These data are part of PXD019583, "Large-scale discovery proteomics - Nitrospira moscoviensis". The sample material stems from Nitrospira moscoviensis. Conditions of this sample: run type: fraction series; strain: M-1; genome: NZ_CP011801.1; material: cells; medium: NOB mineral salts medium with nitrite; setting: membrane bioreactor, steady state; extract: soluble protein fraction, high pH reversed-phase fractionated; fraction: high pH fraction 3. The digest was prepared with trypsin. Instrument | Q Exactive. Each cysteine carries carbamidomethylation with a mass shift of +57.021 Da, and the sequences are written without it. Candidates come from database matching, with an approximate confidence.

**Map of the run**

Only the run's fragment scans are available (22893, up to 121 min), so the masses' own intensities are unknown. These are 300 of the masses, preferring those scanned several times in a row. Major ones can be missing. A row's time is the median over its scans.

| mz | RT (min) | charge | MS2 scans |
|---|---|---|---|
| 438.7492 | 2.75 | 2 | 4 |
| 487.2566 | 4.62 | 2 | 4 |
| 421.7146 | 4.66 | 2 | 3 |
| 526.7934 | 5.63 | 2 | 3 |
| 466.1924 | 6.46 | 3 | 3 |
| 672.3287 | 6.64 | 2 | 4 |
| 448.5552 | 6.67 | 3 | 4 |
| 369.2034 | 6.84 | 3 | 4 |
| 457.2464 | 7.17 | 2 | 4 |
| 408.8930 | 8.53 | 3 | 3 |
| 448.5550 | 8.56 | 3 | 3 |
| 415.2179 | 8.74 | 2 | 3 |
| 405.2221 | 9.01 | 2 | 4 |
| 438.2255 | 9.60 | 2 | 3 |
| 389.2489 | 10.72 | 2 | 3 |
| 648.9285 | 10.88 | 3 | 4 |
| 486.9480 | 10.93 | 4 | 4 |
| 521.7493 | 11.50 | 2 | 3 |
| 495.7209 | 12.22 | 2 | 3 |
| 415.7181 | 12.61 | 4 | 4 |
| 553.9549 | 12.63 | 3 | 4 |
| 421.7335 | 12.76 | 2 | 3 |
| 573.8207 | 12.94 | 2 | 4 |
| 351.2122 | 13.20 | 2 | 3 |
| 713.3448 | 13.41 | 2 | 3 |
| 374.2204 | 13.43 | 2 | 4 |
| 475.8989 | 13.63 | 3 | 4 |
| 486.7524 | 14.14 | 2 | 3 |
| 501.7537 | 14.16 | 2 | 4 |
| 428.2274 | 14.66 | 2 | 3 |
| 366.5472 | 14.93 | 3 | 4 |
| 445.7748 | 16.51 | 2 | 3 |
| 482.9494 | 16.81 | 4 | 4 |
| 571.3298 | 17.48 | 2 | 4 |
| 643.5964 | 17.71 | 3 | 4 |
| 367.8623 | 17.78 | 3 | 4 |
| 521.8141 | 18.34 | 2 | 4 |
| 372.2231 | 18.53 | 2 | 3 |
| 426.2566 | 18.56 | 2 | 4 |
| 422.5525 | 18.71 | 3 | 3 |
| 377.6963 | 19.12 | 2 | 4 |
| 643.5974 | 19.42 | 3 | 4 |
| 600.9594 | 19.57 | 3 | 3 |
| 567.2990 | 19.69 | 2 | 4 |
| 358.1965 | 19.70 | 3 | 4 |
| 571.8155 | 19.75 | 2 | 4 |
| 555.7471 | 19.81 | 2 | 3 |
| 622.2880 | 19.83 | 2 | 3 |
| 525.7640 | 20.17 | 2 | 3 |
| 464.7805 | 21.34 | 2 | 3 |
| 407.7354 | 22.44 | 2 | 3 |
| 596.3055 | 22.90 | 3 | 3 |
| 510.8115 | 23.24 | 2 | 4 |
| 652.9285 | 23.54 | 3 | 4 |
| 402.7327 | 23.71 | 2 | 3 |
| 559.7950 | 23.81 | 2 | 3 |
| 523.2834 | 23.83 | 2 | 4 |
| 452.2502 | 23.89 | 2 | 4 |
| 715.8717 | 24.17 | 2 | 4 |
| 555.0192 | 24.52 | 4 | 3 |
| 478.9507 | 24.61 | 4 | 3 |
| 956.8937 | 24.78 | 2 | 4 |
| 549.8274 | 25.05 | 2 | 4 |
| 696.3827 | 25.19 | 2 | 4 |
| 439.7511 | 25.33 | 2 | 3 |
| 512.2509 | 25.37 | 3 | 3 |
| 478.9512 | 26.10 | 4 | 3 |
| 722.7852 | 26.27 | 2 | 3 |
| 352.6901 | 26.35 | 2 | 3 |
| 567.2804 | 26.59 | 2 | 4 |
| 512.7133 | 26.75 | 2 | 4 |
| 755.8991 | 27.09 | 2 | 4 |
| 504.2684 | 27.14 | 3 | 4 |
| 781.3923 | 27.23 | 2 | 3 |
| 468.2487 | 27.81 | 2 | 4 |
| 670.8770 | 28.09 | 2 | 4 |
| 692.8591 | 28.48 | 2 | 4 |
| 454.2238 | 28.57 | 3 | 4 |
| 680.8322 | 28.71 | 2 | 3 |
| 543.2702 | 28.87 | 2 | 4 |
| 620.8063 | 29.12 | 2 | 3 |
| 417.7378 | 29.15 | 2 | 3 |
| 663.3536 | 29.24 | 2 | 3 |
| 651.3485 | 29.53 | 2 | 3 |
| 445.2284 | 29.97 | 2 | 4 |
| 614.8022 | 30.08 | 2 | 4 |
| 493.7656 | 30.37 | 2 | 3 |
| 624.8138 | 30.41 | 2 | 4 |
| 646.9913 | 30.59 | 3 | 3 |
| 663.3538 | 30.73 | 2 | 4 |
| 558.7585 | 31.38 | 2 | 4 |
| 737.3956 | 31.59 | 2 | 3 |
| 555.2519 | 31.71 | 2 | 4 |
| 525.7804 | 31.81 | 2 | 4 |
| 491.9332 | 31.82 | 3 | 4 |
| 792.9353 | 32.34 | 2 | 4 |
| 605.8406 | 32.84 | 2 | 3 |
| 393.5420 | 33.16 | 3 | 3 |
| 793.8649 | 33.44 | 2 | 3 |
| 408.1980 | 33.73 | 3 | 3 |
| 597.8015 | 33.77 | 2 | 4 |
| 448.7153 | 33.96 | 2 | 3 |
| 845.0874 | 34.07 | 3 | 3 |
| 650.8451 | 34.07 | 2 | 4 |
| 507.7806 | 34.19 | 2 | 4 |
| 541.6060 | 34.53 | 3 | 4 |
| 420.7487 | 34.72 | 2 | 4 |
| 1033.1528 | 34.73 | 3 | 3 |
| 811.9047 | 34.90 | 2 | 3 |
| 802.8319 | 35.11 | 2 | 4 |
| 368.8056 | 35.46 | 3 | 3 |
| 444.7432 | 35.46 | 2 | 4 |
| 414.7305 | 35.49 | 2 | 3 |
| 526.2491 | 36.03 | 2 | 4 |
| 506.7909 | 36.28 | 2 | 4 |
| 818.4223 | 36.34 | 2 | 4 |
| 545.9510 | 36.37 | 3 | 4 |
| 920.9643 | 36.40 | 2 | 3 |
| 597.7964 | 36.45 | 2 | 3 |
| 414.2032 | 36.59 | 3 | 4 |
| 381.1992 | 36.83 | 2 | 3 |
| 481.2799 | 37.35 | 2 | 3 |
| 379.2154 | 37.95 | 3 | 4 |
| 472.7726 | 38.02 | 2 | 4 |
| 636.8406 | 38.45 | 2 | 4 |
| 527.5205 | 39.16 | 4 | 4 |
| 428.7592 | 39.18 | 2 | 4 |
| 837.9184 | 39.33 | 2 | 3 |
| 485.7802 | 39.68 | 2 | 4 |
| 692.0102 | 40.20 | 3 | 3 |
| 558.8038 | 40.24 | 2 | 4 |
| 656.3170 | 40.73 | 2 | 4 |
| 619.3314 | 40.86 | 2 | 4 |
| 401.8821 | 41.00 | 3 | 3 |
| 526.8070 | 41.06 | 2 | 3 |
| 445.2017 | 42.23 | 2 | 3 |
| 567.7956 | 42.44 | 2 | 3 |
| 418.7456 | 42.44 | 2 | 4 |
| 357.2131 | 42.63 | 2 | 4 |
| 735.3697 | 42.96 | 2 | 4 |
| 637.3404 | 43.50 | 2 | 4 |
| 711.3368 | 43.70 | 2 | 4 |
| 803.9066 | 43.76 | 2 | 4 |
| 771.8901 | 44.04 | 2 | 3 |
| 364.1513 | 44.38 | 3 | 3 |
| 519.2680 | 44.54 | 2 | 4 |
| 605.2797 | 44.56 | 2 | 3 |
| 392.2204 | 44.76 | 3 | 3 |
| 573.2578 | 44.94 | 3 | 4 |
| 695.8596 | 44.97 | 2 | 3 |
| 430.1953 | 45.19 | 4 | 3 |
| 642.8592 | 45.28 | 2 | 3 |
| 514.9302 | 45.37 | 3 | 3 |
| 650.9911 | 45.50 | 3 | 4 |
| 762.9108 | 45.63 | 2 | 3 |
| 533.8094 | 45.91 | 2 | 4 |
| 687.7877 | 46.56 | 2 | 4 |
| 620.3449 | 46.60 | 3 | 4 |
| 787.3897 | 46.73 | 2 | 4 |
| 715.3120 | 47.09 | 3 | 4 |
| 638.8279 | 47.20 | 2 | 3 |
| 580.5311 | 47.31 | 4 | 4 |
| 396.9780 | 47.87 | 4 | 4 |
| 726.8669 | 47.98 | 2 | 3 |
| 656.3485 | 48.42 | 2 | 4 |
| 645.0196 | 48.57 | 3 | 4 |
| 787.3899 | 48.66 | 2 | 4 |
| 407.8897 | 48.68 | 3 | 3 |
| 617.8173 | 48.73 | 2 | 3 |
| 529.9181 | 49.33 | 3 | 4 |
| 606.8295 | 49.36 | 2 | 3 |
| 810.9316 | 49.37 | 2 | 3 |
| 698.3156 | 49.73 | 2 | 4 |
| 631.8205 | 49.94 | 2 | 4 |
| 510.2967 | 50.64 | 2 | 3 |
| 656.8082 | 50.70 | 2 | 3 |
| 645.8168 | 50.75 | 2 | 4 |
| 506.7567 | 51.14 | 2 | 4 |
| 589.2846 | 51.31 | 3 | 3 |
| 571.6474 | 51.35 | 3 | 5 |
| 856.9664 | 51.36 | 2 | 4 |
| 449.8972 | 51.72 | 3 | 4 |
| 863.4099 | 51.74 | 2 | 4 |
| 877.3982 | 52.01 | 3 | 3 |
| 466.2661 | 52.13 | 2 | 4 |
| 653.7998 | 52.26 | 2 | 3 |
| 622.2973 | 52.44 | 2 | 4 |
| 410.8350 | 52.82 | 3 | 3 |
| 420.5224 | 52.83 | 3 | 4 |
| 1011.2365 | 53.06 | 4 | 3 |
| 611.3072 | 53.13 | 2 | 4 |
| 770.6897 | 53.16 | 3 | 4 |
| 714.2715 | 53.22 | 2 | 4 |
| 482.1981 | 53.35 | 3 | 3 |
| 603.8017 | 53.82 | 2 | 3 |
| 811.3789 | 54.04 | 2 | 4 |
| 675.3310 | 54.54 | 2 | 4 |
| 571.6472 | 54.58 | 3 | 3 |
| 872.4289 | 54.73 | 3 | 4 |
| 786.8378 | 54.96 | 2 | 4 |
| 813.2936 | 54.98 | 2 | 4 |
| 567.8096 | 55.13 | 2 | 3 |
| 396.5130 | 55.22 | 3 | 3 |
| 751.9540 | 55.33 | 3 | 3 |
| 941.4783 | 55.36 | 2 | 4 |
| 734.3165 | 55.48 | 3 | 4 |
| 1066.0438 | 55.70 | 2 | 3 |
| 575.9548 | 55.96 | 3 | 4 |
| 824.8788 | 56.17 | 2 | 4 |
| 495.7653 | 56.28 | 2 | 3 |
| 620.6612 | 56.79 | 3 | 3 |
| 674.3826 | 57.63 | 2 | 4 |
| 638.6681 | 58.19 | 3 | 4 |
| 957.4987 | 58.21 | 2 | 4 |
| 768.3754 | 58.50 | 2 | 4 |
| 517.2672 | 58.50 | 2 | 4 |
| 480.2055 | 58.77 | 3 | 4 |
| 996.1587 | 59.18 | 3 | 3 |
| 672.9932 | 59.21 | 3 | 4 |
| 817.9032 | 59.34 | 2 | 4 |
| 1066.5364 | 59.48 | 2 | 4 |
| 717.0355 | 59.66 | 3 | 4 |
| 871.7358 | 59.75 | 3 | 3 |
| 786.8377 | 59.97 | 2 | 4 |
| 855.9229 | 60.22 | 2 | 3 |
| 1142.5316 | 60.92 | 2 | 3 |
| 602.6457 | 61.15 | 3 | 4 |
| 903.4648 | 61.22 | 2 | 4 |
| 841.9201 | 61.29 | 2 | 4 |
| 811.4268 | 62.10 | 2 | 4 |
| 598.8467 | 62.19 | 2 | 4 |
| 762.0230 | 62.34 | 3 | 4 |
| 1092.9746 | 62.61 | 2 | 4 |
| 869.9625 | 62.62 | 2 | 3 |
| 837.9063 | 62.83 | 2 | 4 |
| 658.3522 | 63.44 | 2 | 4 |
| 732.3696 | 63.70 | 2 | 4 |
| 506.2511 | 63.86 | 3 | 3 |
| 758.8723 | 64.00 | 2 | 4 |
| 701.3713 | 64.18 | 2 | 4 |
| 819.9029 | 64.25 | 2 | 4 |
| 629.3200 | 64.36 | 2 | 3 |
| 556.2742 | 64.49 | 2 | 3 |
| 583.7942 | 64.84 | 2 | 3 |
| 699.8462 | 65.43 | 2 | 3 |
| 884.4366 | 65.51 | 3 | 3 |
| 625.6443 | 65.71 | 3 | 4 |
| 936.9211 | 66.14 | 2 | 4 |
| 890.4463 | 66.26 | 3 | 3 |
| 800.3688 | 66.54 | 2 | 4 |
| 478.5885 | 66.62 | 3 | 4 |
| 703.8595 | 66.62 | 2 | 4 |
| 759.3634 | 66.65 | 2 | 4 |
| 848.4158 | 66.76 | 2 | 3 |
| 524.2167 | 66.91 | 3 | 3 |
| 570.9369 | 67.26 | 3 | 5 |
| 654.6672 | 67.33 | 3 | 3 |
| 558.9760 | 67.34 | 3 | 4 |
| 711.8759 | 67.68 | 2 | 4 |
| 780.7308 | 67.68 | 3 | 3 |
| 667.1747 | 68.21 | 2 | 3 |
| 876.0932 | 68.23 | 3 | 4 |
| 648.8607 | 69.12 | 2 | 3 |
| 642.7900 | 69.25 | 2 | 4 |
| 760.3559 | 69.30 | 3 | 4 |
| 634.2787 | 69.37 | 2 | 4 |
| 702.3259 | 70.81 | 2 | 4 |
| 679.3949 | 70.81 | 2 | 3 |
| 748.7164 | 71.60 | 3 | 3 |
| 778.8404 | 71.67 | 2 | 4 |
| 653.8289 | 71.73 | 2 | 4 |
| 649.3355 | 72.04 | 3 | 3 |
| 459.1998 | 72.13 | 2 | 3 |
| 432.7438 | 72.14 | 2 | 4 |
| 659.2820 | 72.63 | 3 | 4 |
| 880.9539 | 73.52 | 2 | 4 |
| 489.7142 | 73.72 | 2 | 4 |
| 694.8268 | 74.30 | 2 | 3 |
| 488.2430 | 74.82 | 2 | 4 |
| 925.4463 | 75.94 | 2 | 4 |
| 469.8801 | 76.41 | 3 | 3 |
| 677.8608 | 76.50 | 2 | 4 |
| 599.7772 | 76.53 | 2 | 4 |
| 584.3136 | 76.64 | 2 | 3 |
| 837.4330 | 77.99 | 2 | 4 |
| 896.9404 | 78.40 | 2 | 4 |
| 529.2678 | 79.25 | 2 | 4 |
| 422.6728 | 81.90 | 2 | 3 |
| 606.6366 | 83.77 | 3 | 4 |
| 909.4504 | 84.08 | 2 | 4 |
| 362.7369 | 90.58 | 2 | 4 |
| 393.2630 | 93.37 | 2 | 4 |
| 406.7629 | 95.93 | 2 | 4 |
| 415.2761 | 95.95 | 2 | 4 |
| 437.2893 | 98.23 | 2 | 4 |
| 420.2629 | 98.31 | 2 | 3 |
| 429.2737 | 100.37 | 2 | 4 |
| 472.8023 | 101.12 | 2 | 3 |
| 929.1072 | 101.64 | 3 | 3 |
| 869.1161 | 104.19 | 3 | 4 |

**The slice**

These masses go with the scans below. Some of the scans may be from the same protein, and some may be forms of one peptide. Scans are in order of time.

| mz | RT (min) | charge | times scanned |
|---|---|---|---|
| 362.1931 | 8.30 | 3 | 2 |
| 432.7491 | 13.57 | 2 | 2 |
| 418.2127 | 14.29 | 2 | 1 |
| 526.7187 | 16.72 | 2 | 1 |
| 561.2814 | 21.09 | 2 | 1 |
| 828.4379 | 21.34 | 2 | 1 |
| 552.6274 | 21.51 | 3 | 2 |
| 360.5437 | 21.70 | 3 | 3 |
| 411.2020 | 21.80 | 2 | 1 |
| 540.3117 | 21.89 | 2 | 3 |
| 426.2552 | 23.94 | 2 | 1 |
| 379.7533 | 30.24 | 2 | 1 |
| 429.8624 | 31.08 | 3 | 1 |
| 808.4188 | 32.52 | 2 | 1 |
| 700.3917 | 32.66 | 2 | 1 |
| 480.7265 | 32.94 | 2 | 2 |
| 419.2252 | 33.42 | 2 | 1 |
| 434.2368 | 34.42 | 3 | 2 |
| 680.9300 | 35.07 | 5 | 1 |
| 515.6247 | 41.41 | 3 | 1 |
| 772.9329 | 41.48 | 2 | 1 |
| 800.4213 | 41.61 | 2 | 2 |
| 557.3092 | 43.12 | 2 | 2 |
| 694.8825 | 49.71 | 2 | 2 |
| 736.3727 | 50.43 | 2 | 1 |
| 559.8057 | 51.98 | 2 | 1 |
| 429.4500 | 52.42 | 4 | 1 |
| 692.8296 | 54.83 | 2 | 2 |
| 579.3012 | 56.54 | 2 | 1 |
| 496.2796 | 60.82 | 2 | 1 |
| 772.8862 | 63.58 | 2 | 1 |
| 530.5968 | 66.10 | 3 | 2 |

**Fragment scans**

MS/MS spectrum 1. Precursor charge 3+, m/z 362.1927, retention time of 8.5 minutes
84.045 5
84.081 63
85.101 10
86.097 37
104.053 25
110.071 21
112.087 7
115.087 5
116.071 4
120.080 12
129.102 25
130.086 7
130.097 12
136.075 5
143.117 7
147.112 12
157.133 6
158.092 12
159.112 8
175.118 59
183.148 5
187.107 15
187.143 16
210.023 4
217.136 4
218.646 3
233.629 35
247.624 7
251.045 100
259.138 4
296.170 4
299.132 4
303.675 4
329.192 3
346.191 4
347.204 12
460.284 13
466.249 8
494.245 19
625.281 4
Assigned peaks: 84.045 E-H2O immonium; 86.097 L/I immonium; 104.053 M immonium; 110.071 H immonium; 112.087 R-NH3 immonium; 158.092 y(1)-NH3; 175.118 y(1); 247.624 b(4)^2; 259.138 y(2)-NH3; 296.170 y(5)^2; 329.192 a(3); 347.204 y(3); 460.284 y(4); 466.249 a(4); 494.245 b(4); 625.281 b(5)
Matches:
1. AREHMLATR | very strong

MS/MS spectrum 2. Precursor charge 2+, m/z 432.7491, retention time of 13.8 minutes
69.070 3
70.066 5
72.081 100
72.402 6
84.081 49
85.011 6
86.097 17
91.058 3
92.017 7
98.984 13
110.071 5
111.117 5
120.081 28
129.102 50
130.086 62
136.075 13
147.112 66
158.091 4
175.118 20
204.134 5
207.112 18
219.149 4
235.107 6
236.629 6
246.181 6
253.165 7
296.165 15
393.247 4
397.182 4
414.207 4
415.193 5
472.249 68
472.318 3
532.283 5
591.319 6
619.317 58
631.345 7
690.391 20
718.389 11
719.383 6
Assigned peaks: 72.081 V immonium; 84.081 K-NH3 immonium; 86.097 L/I immonium; 120.081 F immonium; 129.102 y(1)-H2O; 130.086 y(1)-NH3; 147.112 y(1); 236.629 b(4)^2; 246.181 y(2); 253.165 b(2)-NH3; 393.247 y(3); 472.249 b(4); 591.319 a(5); 619.317 b(5); 690.391 a(6); 718.389 b(6)
Matches:
1. IRSDFVK | strong

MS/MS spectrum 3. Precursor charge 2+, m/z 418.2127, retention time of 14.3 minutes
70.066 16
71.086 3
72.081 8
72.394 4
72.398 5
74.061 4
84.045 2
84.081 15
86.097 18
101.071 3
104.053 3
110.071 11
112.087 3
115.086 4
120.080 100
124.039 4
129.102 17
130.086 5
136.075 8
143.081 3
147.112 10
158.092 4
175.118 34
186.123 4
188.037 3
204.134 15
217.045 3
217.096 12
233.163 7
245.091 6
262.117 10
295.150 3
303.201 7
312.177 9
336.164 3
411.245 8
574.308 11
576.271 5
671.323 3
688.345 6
Assigned peaks: 84.045 E-H2O immonium; 112.087 R-NH3 immonium; 120.080 F immonium; 158.092 y(1)-NH3; 175.118 y(1); 245.091 b(2)-NH3; 262.117 b(2); 336.164 y(6)-NH3^2; 574.308 y(5); 671.323 y(6)-NH3; 688.345 y(6)
Matches:
1. FNGERGR | moderate

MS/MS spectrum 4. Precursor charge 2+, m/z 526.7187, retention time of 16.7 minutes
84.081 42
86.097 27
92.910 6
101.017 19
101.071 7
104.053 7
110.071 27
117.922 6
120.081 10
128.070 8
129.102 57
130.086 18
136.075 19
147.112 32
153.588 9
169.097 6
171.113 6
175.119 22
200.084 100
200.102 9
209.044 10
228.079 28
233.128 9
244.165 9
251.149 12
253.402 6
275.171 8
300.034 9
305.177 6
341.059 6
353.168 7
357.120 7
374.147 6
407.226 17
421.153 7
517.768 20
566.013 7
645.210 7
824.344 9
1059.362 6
Assigned peaks: -
Matches: unassigned

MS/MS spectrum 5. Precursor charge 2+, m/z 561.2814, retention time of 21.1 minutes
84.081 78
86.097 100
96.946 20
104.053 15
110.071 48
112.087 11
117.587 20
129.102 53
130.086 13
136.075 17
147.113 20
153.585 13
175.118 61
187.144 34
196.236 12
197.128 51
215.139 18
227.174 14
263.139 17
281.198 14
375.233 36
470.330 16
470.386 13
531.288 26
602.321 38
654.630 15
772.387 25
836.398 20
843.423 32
Assigned peaks: 86.097 L/I immonium; 104.053 M immonium; 112.087 R-NH3 immonium; 175.118 y(1); 187.144 a(2); 197.128 b(2)-H2O; 215.139 b(2); 531.288 y(5); 602.321 y(6); 836.398 y(8)
Matches:
1. LTASM[Oxidation]AGAVER | very strong

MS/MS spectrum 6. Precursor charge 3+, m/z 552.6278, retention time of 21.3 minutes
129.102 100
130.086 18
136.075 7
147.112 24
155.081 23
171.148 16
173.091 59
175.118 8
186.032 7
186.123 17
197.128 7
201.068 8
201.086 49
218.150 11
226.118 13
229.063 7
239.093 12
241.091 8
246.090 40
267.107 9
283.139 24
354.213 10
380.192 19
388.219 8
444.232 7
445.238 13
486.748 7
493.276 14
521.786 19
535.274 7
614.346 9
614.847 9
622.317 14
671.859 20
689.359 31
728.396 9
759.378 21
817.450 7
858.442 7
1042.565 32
Assigned peaks: 129.102 y(1)-H2O; 130.086 y(1)-NH3; 147.112 y(1); 155.081 int(GP); 173.091 a(2); 186.123 y(2)-H2O; 201.086 b(2); 226.118 int(PQ); 354.213 int(KPQ); 388.219 y(4); 445.238 y(5); 521.786 y(10)^2; 614.346 y(12)^2; 614.847 y(12)^2 iso1; 671.859 y(13)^2; 689.359 y(7); 728.396 y(14)^2; 817.450 y(8); 1042.565 y(10)
Matches:
1. AELN[Deamidated]GKPQKPFGPSGK | strong

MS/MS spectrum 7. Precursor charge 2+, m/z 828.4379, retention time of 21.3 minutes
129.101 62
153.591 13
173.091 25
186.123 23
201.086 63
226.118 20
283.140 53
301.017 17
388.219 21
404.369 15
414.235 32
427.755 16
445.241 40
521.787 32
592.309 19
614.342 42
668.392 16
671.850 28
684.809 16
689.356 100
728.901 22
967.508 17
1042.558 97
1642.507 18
The same neutral mass as scan 6, at another charge and at about the same time. Recurring here: that scan's b(2), y(4), y(5), y(7), y(10), y(10)^2, y(12)^2 and y(13)^2.
Assigned peaks: 129.101 y(1)-H2O; 173.091 a(2); 186.123 y(2)-H2O; 201.086 b(2); 226.118 int(PQ); 388.219 y(4); 414.235 int(LN[Deamidated]GK); 445.241 y(5); 521.787 y(10)^2; 592.309 y(6); 614.342 y(12)^2; 671.850 y(13)^2; 689.356 y(7); 967.508 b(9); 1042.558 y(10)
Matches:
1. AELN[Deamidated]GKPQKPFGPSGK | strong

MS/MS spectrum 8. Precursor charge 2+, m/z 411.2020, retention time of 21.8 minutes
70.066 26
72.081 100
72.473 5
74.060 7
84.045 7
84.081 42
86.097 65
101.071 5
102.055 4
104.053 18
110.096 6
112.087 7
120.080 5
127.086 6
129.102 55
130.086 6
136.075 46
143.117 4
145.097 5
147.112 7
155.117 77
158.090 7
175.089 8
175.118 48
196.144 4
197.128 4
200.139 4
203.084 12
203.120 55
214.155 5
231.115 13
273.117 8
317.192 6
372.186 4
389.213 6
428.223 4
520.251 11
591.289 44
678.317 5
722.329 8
Assigned peaks: 72.081 V immonium; 104.053 M immonium; 112.087 R-NH3 immonium; 158.090 y(1)-NH3; 175.089 int(MA-CO); 175.118 y(1); 203.084 int(MA); 203.120 a(2); 231.115 b(2); 273.117 y(2)-NH3; 372.186 y(3)-NH3; 389.213 y(3); 520.251 y(4); 591.289 y(5); 722.329 y(6)
Matches:
1. VMAMVDR | very strong

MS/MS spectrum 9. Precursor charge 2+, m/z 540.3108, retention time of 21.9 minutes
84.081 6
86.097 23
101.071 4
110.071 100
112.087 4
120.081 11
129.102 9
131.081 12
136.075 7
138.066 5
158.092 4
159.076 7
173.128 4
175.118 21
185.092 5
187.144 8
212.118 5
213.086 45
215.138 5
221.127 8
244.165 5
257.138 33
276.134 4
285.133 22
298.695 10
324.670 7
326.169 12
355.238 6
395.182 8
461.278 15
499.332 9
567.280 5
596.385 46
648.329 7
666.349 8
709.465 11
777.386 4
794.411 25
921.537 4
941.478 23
Assigned peaks: 84.081 K-NH3 immonium; 86.097 L/I immonium; 112.087 R-NH3 immonium; 131.081 a(2); 158.092 y(1)-NH3; 159.076 b(2); 175.118 y(1); 298.695 y(5)^2; 326.169 int(PDL); 355.238 y(6)^2; 461.278 y(8)^2; 499.332 y(4); 596.385 y(5); 709.465 y(6); 921.537 y(8)
Matches:
1. SAPDLPPVKR | very strong

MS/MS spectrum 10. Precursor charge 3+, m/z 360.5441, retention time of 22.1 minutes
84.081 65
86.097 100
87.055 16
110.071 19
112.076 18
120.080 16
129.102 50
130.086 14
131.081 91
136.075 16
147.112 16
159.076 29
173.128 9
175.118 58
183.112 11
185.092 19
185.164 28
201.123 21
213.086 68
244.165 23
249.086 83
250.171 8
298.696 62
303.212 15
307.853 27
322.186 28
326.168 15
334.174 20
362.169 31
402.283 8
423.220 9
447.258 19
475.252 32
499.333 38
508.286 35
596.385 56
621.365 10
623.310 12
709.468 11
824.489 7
The same neutral mass as scan 9, in a different charge state and at about the same time. Recurring here: scan 9's b(2), y(1), y(4), y(5), y(5)^2 and y(6).
Assigned peaks: 84.081 K-NH3 immonium; 86.097 L/I immonium; 131.081 a(2); 159.076 b(2); 175.118 y(1); 250.171 y(4)^2; 298.696 y(5)^2; 303.212 y(2); 307.853 y(8)^3; 326.168 int(PDL); 402.283 y(3); 423.220 int(PDLP); 499.333 y(4); 596.385 y(5); 709.468 y(6); 824.489 y(7)
Matches:
1. SAPDLPPVKR | very strong

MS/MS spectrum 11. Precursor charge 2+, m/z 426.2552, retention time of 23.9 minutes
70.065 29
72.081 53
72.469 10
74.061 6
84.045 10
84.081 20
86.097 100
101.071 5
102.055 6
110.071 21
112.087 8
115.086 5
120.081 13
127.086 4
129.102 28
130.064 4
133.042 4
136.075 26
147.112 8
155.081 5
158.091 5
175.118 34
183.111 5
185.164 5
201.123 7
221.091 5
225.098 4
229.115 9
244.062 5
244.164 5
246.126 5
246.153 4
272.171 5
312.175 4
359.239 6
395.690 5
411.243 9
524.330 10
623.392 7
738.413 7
Assigned peaks: 72.081 V immonium; 86.097 L/I immonium; 110.071 H immonium; 112.087 R-NH3 immonium; 158.091 y(1)-NH3; 175.118 y(1); 201.123 a(2); 229.115 b(2); 312.175 y(2); 411.243 y(3); 524.330 y(4); 623.392 y(5); 738.413 y(6)
Matches:
1. IDVLVHR | very strong

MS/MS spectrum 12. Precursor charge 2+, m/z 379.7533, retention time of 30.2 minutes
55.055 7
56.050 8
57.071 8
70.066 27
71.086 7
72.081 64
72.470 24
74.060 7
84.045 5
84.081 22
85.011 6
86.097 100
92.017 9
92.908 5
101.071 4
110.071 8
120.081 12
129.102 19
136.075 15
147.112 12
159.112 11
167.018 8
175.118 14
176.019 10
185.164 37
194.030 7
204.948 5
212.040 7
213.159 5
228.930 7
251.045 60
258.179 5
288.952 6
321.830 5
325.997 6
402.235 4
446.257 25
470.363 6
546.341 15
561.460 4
Assigned peaks: -
Matches: unidentified

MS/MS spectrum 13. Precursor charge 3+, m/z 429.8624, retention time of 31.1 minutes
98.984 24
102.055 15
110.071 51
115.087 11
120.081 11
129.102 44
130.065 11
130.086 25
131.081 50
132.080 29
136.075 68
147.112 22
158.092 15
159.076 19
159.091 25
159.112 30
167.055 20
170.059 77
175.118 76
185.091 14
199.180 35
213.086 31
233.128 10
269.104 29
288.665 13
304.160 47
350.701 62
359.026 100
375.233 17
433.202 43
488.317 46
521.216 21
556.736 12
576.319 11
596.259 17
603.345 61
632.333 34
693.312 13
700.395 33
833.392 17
Assigned peaks: 102.055 E immonium; 110.071 H immonium; 158.092 y(1)-NH3; 159.091 W immonium; 175.118 y(1); 304.160 y(2); 433.202 y(3); 833.392 y(7)
Matches:
1. WMHTEGIEER | strong
Apparently also in the isolation window: SAPDLSLR [z=2] - 159.076 b(2); 375.233 y(3); 488.317 y(4); 603.345 y(5); 700.395 y(6)

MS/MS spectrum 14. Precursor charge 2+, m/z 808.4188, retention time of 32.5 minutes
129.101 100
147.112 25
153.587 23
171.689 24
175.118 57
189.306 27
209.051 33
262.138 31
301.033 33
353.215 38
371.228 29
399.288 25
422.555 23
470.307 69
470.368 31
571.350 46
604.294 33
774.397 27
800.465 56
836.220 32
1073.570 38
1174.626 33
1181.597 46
Assigned peaks: 129.101 y(1)-H2O; 147.112 y(1); 262.138 y(2); 353.215 b(3)-H2O; 371.228 b(3); 604.294 y(5); 774.397 y(7)
Matches:
1. KIEPQM[Oxidation]VAVEVNDK | strong
Apparently also in the isolation window: SNQNTCITQTPVVR [z=2] - 175.118 y(1); 470.307 y(4); 800.465 y(7); 1073.570 y(9); 1174.626 y(10)

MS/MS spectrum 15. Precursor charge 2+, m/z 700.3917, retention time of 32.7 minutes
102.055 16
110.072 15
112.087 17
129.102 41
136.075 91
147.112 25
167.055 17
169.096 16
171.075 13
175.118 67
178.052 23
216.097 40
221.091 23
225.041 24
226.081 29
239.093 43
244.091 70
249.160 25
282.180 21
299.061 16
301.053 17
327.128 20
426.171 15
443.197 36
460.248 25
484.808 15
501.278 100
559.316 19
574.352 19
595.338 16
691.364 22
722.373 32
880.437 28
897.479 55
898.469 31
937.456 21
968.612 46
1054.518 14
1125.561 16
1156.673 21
Assigned peaks: 102.055 E immonium; 129.102 y(1)-H2O; 147.112 y(1); 216.097 a(2); 226.081 b(2)-H2O; 244.091 b(2); 282.180 int(PAL); 327.128 b(3)-H2O; 484.808 y(9)^2; 574.352 y(5); 595.338 int(PALIAE); 880.437 b(9)-NH3; 968.612 y(9); 1125.561 b(11); 1156.673 y(11)
Matches:
1. NETSPALIAEVKK | very strong

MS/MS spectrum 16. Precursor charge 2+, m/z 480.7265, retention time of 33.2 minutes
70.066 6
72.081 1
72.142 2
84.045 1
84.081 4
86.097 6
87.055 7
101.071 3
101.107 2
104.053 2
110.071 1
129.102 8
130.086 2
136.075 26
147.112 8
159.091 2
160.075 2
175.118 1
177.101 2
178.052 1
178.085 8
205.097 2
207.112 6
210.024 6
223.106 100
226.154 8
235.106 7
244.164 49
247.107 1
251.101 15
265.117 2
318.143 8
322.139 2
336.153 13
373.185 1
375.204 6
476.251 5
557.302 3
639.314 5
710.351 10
Assigned peaks: 70.066 P immonium; 84.081 K-NH3 immonium; 101.107 K immonium; 104.053 M immonium; 129.102 y(1)-H2O; 130.086 y(1)-NH3; 136.075 Y immonium; 147.112 y(1); 207.112 int(YA-CO); 223.106 a(2); 226.154 y(2)-H2O; 235.106 int(YA); 244.164 y(2); 247.107 int(YT-H2O); 251.101 b(2); 265.117 int(YT); 318.143 int(AYT-H2O); 322.139 b(3); 336.153 int(AYT); 375.204 y(3); 476.251 y(4); 639.314 y(5); 710.351 y(6)
Matches:
1. SYAYTMPK | very strong

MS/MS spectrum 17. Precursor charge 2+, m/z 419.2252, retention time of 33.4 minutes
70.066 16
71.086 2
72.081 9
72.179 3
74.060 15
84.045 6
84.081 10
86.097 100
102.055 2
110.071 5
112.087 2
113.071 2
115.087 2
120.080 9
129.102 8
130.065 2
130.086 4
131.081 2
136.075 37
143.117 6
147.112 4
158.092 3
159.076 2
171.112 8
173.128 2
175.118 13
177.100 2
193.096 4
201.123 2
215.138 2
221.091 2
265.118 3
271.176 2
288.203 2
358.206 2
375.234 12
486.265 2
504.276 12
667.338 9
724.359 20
Assigned peaks: 84.045 E-H2O immonium; 86.097 L/I immonium; 102.055 E immonium; 112.087 R-NH3 immonium; 136.075 Y immonium; 143.117 a(2); 158.092 y(1)-NH3; 171.112 b(2); 173.128 int(SL-CO); 175.118 y(1); 193.096 int(GY-CO); 201.123 int(SL); 221.091 int(GY); 271.176 y(2)-NH3; 288.203 y(2); 358.206 y(3)-NH3; 375.234 y(3); 486.265 y(4)-H2O; 504.276 y(4); 667.338 y(5); 724.359 y(6)
Matches:
1. LGYESLR | very strong

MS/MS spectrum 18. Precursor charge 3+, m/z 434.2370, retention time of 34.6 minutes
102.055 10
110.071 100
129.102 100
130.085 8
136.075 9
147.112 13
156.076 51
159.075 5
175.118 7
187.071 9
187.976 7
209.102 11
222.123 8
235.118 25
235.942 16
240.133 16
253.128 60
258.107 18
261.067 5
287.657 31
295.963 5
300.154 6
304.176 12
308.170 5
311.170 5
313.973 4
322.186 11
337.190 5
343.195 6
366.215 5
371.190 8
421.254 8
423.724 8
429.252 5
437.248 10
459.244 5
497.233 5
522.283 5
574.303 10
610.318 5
Assigned peaks: 102.055 a(1); 110.071 H immonium; 156.076 y(1); 159.075 int(AD-CO); 187.071 int(AD); 209.102 int(HA); 235.118 y(2)-H2O; 240.133 b(2)-H2O; 253.128 y(2); 258.107 int(ADA); 287.657 y(5)^2; 300.154 int(DAL); 308.170 int(VHA); 311.170 b(3)-H2O; 322.186 int(HAL); 337.190 y(6)^2; 366.215 y(3); 371.190 int(ADAL); 421.254 int(ALVH); 423.724 b(8)-H2O^2; 429.252 y(8)^2; 437.248 y(4); 459.244 b(9)-H2O^2; 497.233 b(5)-H2O; 522.283 y(10)^2; 574.303 y(5); 610.318 b(6)-H2O
Matches:
1. EKADALVHALPH | very strong

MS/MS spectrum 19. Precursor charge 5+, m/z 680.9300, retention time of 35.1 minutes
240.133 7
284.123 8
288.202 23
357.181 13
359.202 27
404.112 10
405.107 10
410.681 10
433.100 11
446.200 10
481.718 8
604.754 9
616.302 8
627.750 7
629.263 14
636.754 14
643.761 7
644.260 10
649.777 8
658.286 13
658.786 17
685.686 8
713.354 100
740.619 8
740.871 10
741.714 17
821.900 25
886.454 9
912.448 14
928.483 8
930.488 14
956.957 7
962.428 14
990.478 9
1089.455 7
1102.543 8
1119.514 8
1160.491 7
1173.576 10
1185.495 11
Assigned peaks: 240.133 int(AAP); 284.123 int(PEG); 357.181 y(7)^2; 359.202 y(3); 616.302 y(6); 685.686 y(22)^3; 713.354 y(7); 741.714 y(24)^3; 821.900 y(17)^2; 928.483 y(9); 1089.455 b(11)-H2O; 1102.543 y(11); 1160.491 b(12)-H2O; 1173.576 y(12)
Matches:
1. ESPEGAAHQEAAPAAGGVKPSDAVASSSKPAADSPR | strong

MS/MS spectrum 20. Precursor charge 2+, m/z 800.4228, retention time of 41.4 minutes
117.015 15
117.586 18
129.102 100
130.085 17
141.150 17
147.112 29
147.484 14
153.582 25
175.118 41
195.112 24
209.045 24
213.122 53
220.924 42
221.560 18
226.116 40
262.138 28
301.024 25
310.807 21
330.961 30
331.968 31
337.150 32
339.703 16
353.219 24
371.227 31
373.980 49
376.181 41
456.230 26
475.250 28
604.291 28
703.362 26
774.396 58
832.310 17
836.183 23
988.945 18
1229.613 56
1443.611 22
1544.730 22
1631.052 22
Compared with scan 14, this peptide measures about 15.99 Da lighter. Shared peaks include that scan's b(3), y(1), y(2), y(5) and y(7).
Assigned peaks: 129.102 y(1)-H2O; 130.085 y(1)-NH3; 147.112 y(1); 262.138 y(2); 353.219 b(3)-H2O; 371.227 b(3); 376.181 y(3); 475.250 y(4); 604.291 y(5); 703.362 y(6); 774.396 y(7); 1229.613 y(11)
Matches:
1. KIEPQMVAVEVNDK | very strong

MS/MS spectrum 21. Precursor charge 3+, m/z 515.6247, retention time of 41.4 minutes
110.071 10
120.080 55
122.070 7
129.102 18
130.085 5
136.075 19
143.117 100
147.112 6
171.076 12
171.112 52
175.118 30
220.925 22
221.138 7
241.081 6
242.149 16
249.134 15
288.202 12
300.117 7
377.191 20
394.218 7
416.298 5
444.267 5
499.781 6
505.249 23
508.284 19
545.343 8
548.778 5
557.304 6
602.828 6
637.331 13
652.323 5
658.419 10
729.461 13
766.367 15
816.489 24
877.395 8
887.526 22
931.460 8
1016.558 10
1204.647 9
Assigned peaks: 143.117 a(2); 171.112 b(2); 175.118 y(1); 242.149 b(3); 416.298 y(3); 444.267 y(8)^2; 499.781 y(9)-H2O^2; 545.343 y(4); 602.828 y(11)^2; 658.419 y(5); 729.461 y(6); 816.489 y(7); 887.526 y(8); 1204.647 y(11)
Matches:
1. AVAVSTEASAIELKR | very strong

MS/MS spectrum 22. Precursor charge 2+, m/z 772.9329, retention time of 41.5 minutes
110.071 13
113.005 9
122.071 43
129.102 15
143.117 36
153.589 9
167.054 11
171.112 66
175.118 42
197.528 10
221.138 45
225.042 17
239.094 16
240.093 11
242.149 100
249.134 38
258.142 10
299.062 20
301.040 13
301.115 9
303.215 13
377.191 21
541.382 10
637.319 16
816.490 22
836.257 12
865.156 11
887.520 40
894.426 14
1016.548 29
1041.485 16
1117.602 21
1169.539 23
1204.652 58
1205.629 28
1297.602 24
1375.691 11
The same neutral mass as scan 21, in a different charge state and at about the same time. Shared peaks include scan 21's b(2), b(3), y(1), y(7), y(8) and y(11).
Assigned peaks: 143.117 a(2); 171.112 b(2); 175.118 y(1); 242.149 b(3); 258.142 int(AVS); 303.215 y(2); 816.490 y(7); 887.520 y(8); 1117.602 y(10); 1204.652 y(11)
Matches:
1. AVAVSTEASAIELKR | very strong

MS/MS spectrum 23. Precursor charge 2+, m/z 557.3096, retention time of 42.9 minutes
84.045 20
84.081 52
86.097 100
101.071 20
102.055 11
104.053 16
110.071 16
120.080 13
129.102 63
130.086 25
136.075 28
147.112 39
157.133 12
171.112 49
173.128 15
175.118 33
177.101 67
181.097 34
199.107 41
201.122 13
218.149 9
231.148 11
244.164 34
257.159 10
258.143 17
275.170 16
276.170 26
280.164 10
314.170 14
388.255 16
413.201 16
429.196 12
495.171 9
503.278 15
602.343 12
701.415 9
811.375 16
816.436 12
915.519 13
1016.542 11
Assigned peaks: 84.045 Q-NH3 immonium; 84.081 K-NH3 immonium; 86.097 L/I immonium; 101.071 Q immonium; 129.102 y(1)-H2O; 130.086 y(1)-NH3; 147.112 y(1); 171.112 a(2); 173.128 int(TV-CO); 181.097 b(2)-H2O; 199.107 b(2); 201.122 int(TV); 257.159 y(2)-H2O; 258.143 y(2)-NH3; 275.170 y(2); 280.164 b(3)-H2O; 314.170 int(VDV); 388.255 y(3); 413.201 b(4); 429.196 int(DVVD); 503.278 y(4); 602.343 y(5); 701.415 y(6); 816.436 y(7); 915.519 y(8); 1016.542 y(9)
Matches:
1. PTVDVVDLQK | very strong

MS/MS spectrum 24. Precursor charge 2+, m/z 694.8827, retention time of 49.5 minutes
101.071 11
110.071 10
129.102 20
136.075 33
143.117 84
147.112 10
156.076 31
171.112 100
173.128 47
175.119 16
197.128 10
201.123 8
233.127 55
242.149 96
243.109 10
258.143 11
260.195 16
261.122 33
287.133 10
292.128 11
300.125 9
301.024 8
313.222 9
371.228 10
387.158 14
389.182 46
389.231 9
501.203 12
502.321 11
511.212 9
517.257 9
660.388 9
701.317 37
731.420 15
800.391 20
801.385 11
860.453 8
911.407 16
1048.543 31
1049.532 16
Compared with scan 22, the neutral mass is about 156.10 Da lighter. Shared peaks include that scan's b(2) and b(3). Shifted by that mass: that scan's y(2) to 147.112 (y(1) here), y(7) to 660.388 (y(6) here), y(8) to 731.420 (y(7) here), y(11) to 1048.543 (y(10) here).
Assigned peaks: 129.102 y(1)-H2O; 143.117 a(2); 147.112 y(1); 171.112 b(2); 242.149 b(3); 258.143 int(AVS); 260.195 y(2); 371.228 y(3)-H2O; 502.321 y(4); 660.388 y(6); 731.420 y(7); 1048.543 y(10)
Matches:
1. AVAVSTEASAIELK | very strong

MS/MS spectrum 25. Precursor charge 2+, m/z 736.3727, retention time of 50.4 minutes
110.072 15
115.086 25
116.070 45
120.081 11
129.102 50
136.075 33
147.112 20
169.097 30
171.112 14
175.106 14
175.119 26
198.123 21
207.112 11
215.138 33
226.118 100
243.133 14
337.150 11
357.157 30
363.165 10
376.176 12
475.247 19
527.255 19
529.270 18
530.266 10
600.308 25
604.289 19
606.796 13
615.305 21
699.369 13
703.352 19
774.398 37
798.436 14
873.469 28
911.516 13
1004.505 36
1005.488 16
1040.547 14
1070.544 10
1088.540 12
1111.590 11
Compared with scan 20, the neutral mass is about 128.10 Da lighter. Shared peaks include scan 20's y(1), y(3), y(4), y(5), y(6) and y(7). Shifted by that mass: scan 20's b(3) to 243.133 (b(2) here).
Assigned peaks: 129.102 y(1)-H2O; 147.112 y(1); 215.138 a(2); 243.133 b(2); 357.157 int(PQM); 376.176 y(3); 475.247 y(4); 604.289 y(5); 606.796 y(11)-NH3^2; 615.305 y(11)^2; 703.352 y(6); 774.398 y(7); 873.469 y(8); 1004.505 y(9)
Matches:
1. IEPQMVAVEVNDK | very strong

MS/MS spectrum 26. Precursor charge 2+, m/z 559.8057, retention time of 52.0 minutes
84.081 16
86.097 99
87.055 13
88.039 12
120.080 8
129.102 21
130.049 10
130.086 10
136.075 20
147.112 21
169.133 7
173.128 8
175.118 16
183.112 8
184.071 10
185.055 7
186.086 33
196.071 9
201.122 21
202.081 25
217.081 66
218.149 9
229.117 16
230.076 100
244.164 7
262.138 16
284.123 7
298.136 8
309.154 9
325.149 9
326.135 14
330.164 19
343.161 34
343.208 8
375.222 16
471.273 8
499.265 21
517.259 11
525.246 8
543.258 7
Assigned peaks: 84.081 K-NH3 immonium; 86.097 L/I immonium; 129.102 y(1)-H2O; 130.086 y(1)-NH3; 147.112 y(1); 173.128 a(2); 183.112 b(2)-H2O; 201.122 b(2); 309.154 y(5)-H2O^2; 375.222 y(3)
Matches:
1. VTVALMEEVK | strong

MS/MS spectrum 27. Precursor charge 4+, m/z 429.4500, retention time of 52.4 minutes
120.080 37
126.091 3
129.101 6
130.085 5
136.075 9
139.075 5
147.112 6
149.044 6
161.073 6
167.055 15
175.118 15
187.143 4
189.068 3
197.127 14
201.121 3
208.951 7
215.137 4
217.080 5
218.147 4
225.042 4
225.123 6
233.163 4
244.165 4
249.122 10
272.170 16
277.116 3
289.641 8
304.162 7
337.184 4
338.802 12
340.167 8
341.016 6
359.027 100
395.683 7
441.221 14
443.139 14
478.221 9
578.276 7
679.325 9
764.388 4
Assigned peaks: 120.080 F immonium; 175.118 y(1); 215.137 a(2); 225.123 b(2)-H2O; 289.641 y(4)^2; 304.162 y(2); 340.167 y(5)^2; 395.683 y(6)-H2O^2; 441.221 y(3); 478.221 y(7)^2; 578.276 y(4); 679.325 y(5)
Matches:
1. ELGMDTLFETHHER | strong

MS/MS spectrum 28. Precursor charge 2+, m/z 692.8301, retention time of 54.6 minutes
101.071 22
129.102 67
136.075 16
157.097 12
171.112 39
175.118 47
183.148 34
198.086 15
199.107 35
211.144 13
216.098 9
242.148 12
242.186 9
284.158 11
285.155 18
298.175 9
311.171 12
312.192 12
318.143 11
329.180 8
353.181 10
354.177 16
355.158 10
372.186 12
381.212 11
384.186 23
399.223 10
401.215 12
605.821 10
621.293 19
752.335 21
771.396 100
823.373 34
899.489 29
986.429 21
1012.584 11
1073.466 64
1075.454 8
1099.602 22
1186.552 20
Assigned peaks: 136.075 Y immonium; 171.112 a(2); 175.118 y(1); 183.148 int(PI-CO); 199.107 b(2); 211.144 int(PI); 298.175 int(PIS); 312.192 b(3); 318.143 int(GYP); 381.212 b(4)-H2O; 384.186 y(3)-NH3; 399.223 b(4); 401.215 y(3); 621.293 y(5); 752.335 y(6); 823.373 y(7); 986.429 y(8); 1073.466 y(9); 1186.552 y(10)
Matches:
1. TPISYAMGYPER | very strong

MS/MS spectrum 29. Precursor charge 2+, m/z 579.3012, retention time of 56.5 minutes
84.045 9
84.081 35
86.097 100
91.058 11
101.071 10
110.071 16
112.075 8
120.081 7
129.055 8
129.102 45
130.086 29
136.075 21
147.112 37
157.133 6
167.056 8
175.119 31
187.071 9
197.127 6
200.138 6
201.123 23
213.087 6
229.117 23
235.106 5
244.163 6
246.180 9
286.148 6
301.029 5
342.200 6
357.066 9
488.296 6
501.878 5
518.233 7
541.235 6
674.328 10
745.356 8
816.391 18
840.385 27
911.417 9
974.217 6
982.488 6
Assigned peaks: 86.097 L/I immonium; 175.119 y(1); 201.123 a(2); 229.117 b(2); 342.200 b(3); 518.233 y(4); 674.328 y(6); 745.356 y(7); 816.391 y(8)
Matches:
1. DLIAAGVPMDR | very strong

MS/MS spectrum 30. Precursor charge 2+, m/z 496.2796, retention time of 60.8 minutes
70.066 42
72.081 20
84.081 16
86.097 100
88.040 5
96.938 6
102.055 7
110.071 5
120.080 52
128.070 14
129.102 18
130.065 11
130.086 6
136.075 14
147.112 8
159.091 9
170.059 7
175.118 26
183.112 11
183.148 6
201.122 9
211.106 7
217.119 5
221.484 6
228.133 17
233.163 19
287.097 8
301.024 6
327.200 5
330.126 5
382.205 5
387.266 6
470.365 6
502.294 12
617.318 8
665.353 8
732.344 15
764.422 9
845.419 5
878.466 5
Assigned peaks: 72.081 V immonium; 86.097 L/I immonium; 88.040 D immonium; 136.075 Y immonium; 175.118 y(1); 211.106 b(2)-NH3; 228.133 b(2); 327.200 b(3); 387.266 y(3); 502.294 y(4); 665.353 y(5); 764.422 y(6); 878.466 y(7)
Matches:
1. LNVYDIVR | very strong

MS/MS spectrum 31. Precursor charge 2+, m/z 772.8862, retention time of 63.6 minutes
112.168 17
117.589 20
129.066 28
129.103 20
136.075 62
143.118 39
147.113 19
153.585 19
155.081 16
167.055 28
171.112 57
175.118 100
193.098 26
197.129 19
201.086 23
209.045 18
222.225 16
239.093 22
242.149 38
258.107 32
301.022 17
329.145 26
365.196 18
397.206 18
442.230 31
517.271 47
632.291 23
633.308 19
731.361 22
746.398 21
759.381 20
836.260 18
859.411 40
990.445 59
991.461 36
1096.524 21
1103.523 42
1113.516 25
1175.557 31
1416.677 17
Assigned peaks: 143.118 a(2); 171.112 b(2); 175.118 y(1); 242.149 b(3); 258.107 int(GAE); 329.145 int(GAEA); 442.230 b(5); 517.271 y(4); 632.291 y(5); 731.361 y(6); 859.411 y(7); 990.445 y(8)
Matches:
1. IGAEALMQVDQVDR | very strong

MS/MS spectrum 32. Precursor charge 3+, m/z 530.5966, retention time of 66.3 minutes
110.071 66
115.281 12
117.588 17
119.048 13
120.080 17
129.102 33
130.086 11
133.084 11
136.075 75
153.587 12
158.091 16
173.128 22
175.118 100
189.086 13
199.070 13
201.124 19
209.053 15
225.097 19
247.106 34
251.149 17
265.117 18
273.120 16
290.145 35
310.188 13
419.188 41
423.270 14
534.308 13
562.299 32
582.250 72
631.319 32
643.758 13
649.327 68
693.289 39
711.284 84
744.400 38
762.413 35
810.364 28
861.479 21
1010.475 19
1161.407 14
Assigned peaks: 110.071 H immonium; 136.075 Y immonium; 158.091 y(1)-NH3; 173.128 int(SI-CO); 175.118 y(1); 189.086 a(2); 199.070 b(2)-H2O; 201.124 int(SI); 225.097 int(HS); 251.149 int(IH); 273.120 y(2)-NH3; 290.145 y(2); 419.188 y(3); 562.299 b(5)-H2O; 582.250 y(4); 649.327 b(6)-H2O; 762.413 b(7)-H2O; 810.364 y(6); 861.479 b(8)-H2O; 1010.475 y(8)
Matches:
1. ESIIHSLVEYEDR | very strong

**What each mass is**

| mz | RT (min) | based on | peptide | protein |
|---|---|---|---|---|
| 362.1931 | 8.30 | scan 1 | AREHMLATR | nadE |
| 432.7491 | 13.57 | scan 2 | IRSDFVK | Cytoskeleton protein RodZ-like C-terminal domain-containing protein (A0A0K2GGV8) |
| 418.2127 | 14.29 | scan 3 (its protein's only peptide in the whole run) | FNGERGR (uncertain) | Malto-oligosyltrehalose synthase (A0A0K2GEB7), if the peptide is right (rests on one peptide) |
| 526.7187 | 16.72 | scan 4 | unknown | - |
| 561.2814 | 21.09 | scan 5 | LTASM[Oxidation]AGAVER | nadE |
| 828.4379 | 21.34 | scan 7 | AELN[Deamidated]GKPQKPFGPSGK | Cytoskeleton protein RodZ-like C-terminal domain-containing protein (A0A0K2GGV8) |
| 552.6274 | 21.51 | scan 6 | AELN[Deamidated]GKPQKPFGPSGK | Cytoskeleton protein RodZ-like C-terminal domain-containing protein (A0A0K2GGV8) |
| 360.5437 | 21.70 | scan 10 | SAPDLPPVKR | Cytoskeleton protein RodZ-like C-terminal domain-containing protein (A0A0K2GGV8) |
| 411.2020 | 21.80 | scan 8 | VMAMVDR | nadE |
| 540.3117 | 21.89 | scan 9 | SAPDLPPVKR | Cytoskeleton protein RodZ-like C-terminal domain-containing protein (A0A0K2GGV8) |
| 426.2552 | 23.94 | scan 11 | IDVLVHR | dxr |
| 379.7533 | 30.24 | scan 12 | unknown | - |
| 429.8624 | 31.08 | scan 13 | WMHTEGIEER | Light-independent protochlorophyllide reductase subunit B-like C-terminal domain-containing protein (A0A0K2GGS8) |
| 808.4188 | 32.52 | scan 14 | KIEPQM[Oxidation]VAVEVNDK | Putative Thiamine biosynthesis protein ThiS (A0A0K2GCX3) |
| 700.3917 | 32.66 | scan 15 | NETSPALIAEVKK | trpC |
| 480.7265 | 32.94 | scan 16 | SYAYTMPK | rplD |
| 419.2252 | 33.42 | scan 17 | LGYESLR | dxr |
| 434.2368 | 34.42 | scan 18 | EKADALVHALPH | dxr |
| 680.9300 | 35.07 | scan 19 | ESPEGAAHQEAAPAAGGVKPSDAVASSSKPAADSPR | Cytoskeleton protein RodZ-like C-terminal domain-containing protein (A0A0K2GGV8) |
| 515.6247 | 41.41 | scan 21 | AVAVSTEASAIELKR | dxr |
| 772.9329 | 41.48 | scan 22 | AVAVSTEASAIELKR | dxr |
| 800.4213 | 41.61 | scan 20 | KIEPQMVAVEVNDK | Putative Thiamine biosynthesis protein ThiS (A0A0K2GCX3) |
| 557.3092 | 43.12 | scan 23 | PTVDVVDLQK | rplD |
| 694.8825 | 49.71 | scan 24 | AVAVSTEASAIELK | dxr |
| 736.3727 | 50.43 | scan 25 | IEPQMVAVEVNDK | Putative Thiamine biosynthesis protein ThiS (A0A0K2GCX3) |
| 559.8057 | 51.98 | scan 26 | VTVALMEEVK | Light-independent protochlorophyllide reductase subunit B-like C-terminal domain-containing protein (A0A0K2GGS8) |
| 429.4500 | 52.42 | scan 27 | ELGMDTLFETHHER | trpC |
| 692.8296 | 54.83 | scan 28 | TPISYAMGYPER | dxr |
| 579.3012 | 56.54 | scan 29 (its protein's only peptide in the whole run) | DLIAAGVPMDR | HD domain-containing protein (A0A0K2G9F1) (rests on one peptide) |
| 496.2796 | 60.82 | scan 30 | LNVYDIVR | rplD |
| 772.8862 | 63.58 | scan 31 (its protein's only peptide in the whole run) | IGAEALMQVDQVDR | Putative Permease, YjgP/YjgQ family (A0A0K2GBF1) (rests on one peptide) |
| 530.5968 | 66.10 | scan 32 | ESIIHSLVEYEDR | dxr |

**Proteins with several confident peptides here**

- Scans 1, 5 and 8: 3 peptides of Glutamine-dependent NAD(+) synthetase (nadE, A0A0K2G9R3). These scans cover residues 199-207, 276-286 and 552-558 of its 590 residues.
- Scans 2, 6, 7, 9, 10 and 19: 4 peptides of Cytoskeleton protein RodZ-like C-terminal domain-containing protein (NITMOv2_3687, A0A0K2GGV8). These scans cover residues 28-34, 133-142, 149-184 and 281-296 of its 305 residues.
- Scans 11, 17, 18, 21, 22, 24, 28 and 32: 7 peptides of 1-deoxy-D-xylulose 5-phosphate reductoisomerase (dxr, A0A0K2GA35). These scans cover residues 53-67, 234-253, 266-277, 308-314 and 375-386 of its 386 residues.
- Scans 13 and 26: 2 peptides of Light-independent protochlorophyllide reductase subunit B-like C-terminal domain-containing protein (NITMOv2_3652, A0A0K2GGS8). These scans cover residues 9-18 and 144-153 of its 164 residues.
- Scans 14, 20 and 25: 2 peptides of Putative Thiamine biosynthesis protein ThiS (NITMOv2_2396, A0A0K2GCX3). These scans cover residues 25-38 of its 66 residues.
- Scans 15 and 27: 2 peptides of Indole-3-glycerol phosphate synthase (trpC, A0A0K2GCM6). These scans cover residues 48-60 and 164-177 of its 277 residues.
- Scans 16, 23 and 30: 3 peptides of Large ribosomal subunit protein uL4 (rplD, A0A0K2G9L7). These scans cover residues 2-11, 96-103 and 181-188 of its 207 residues.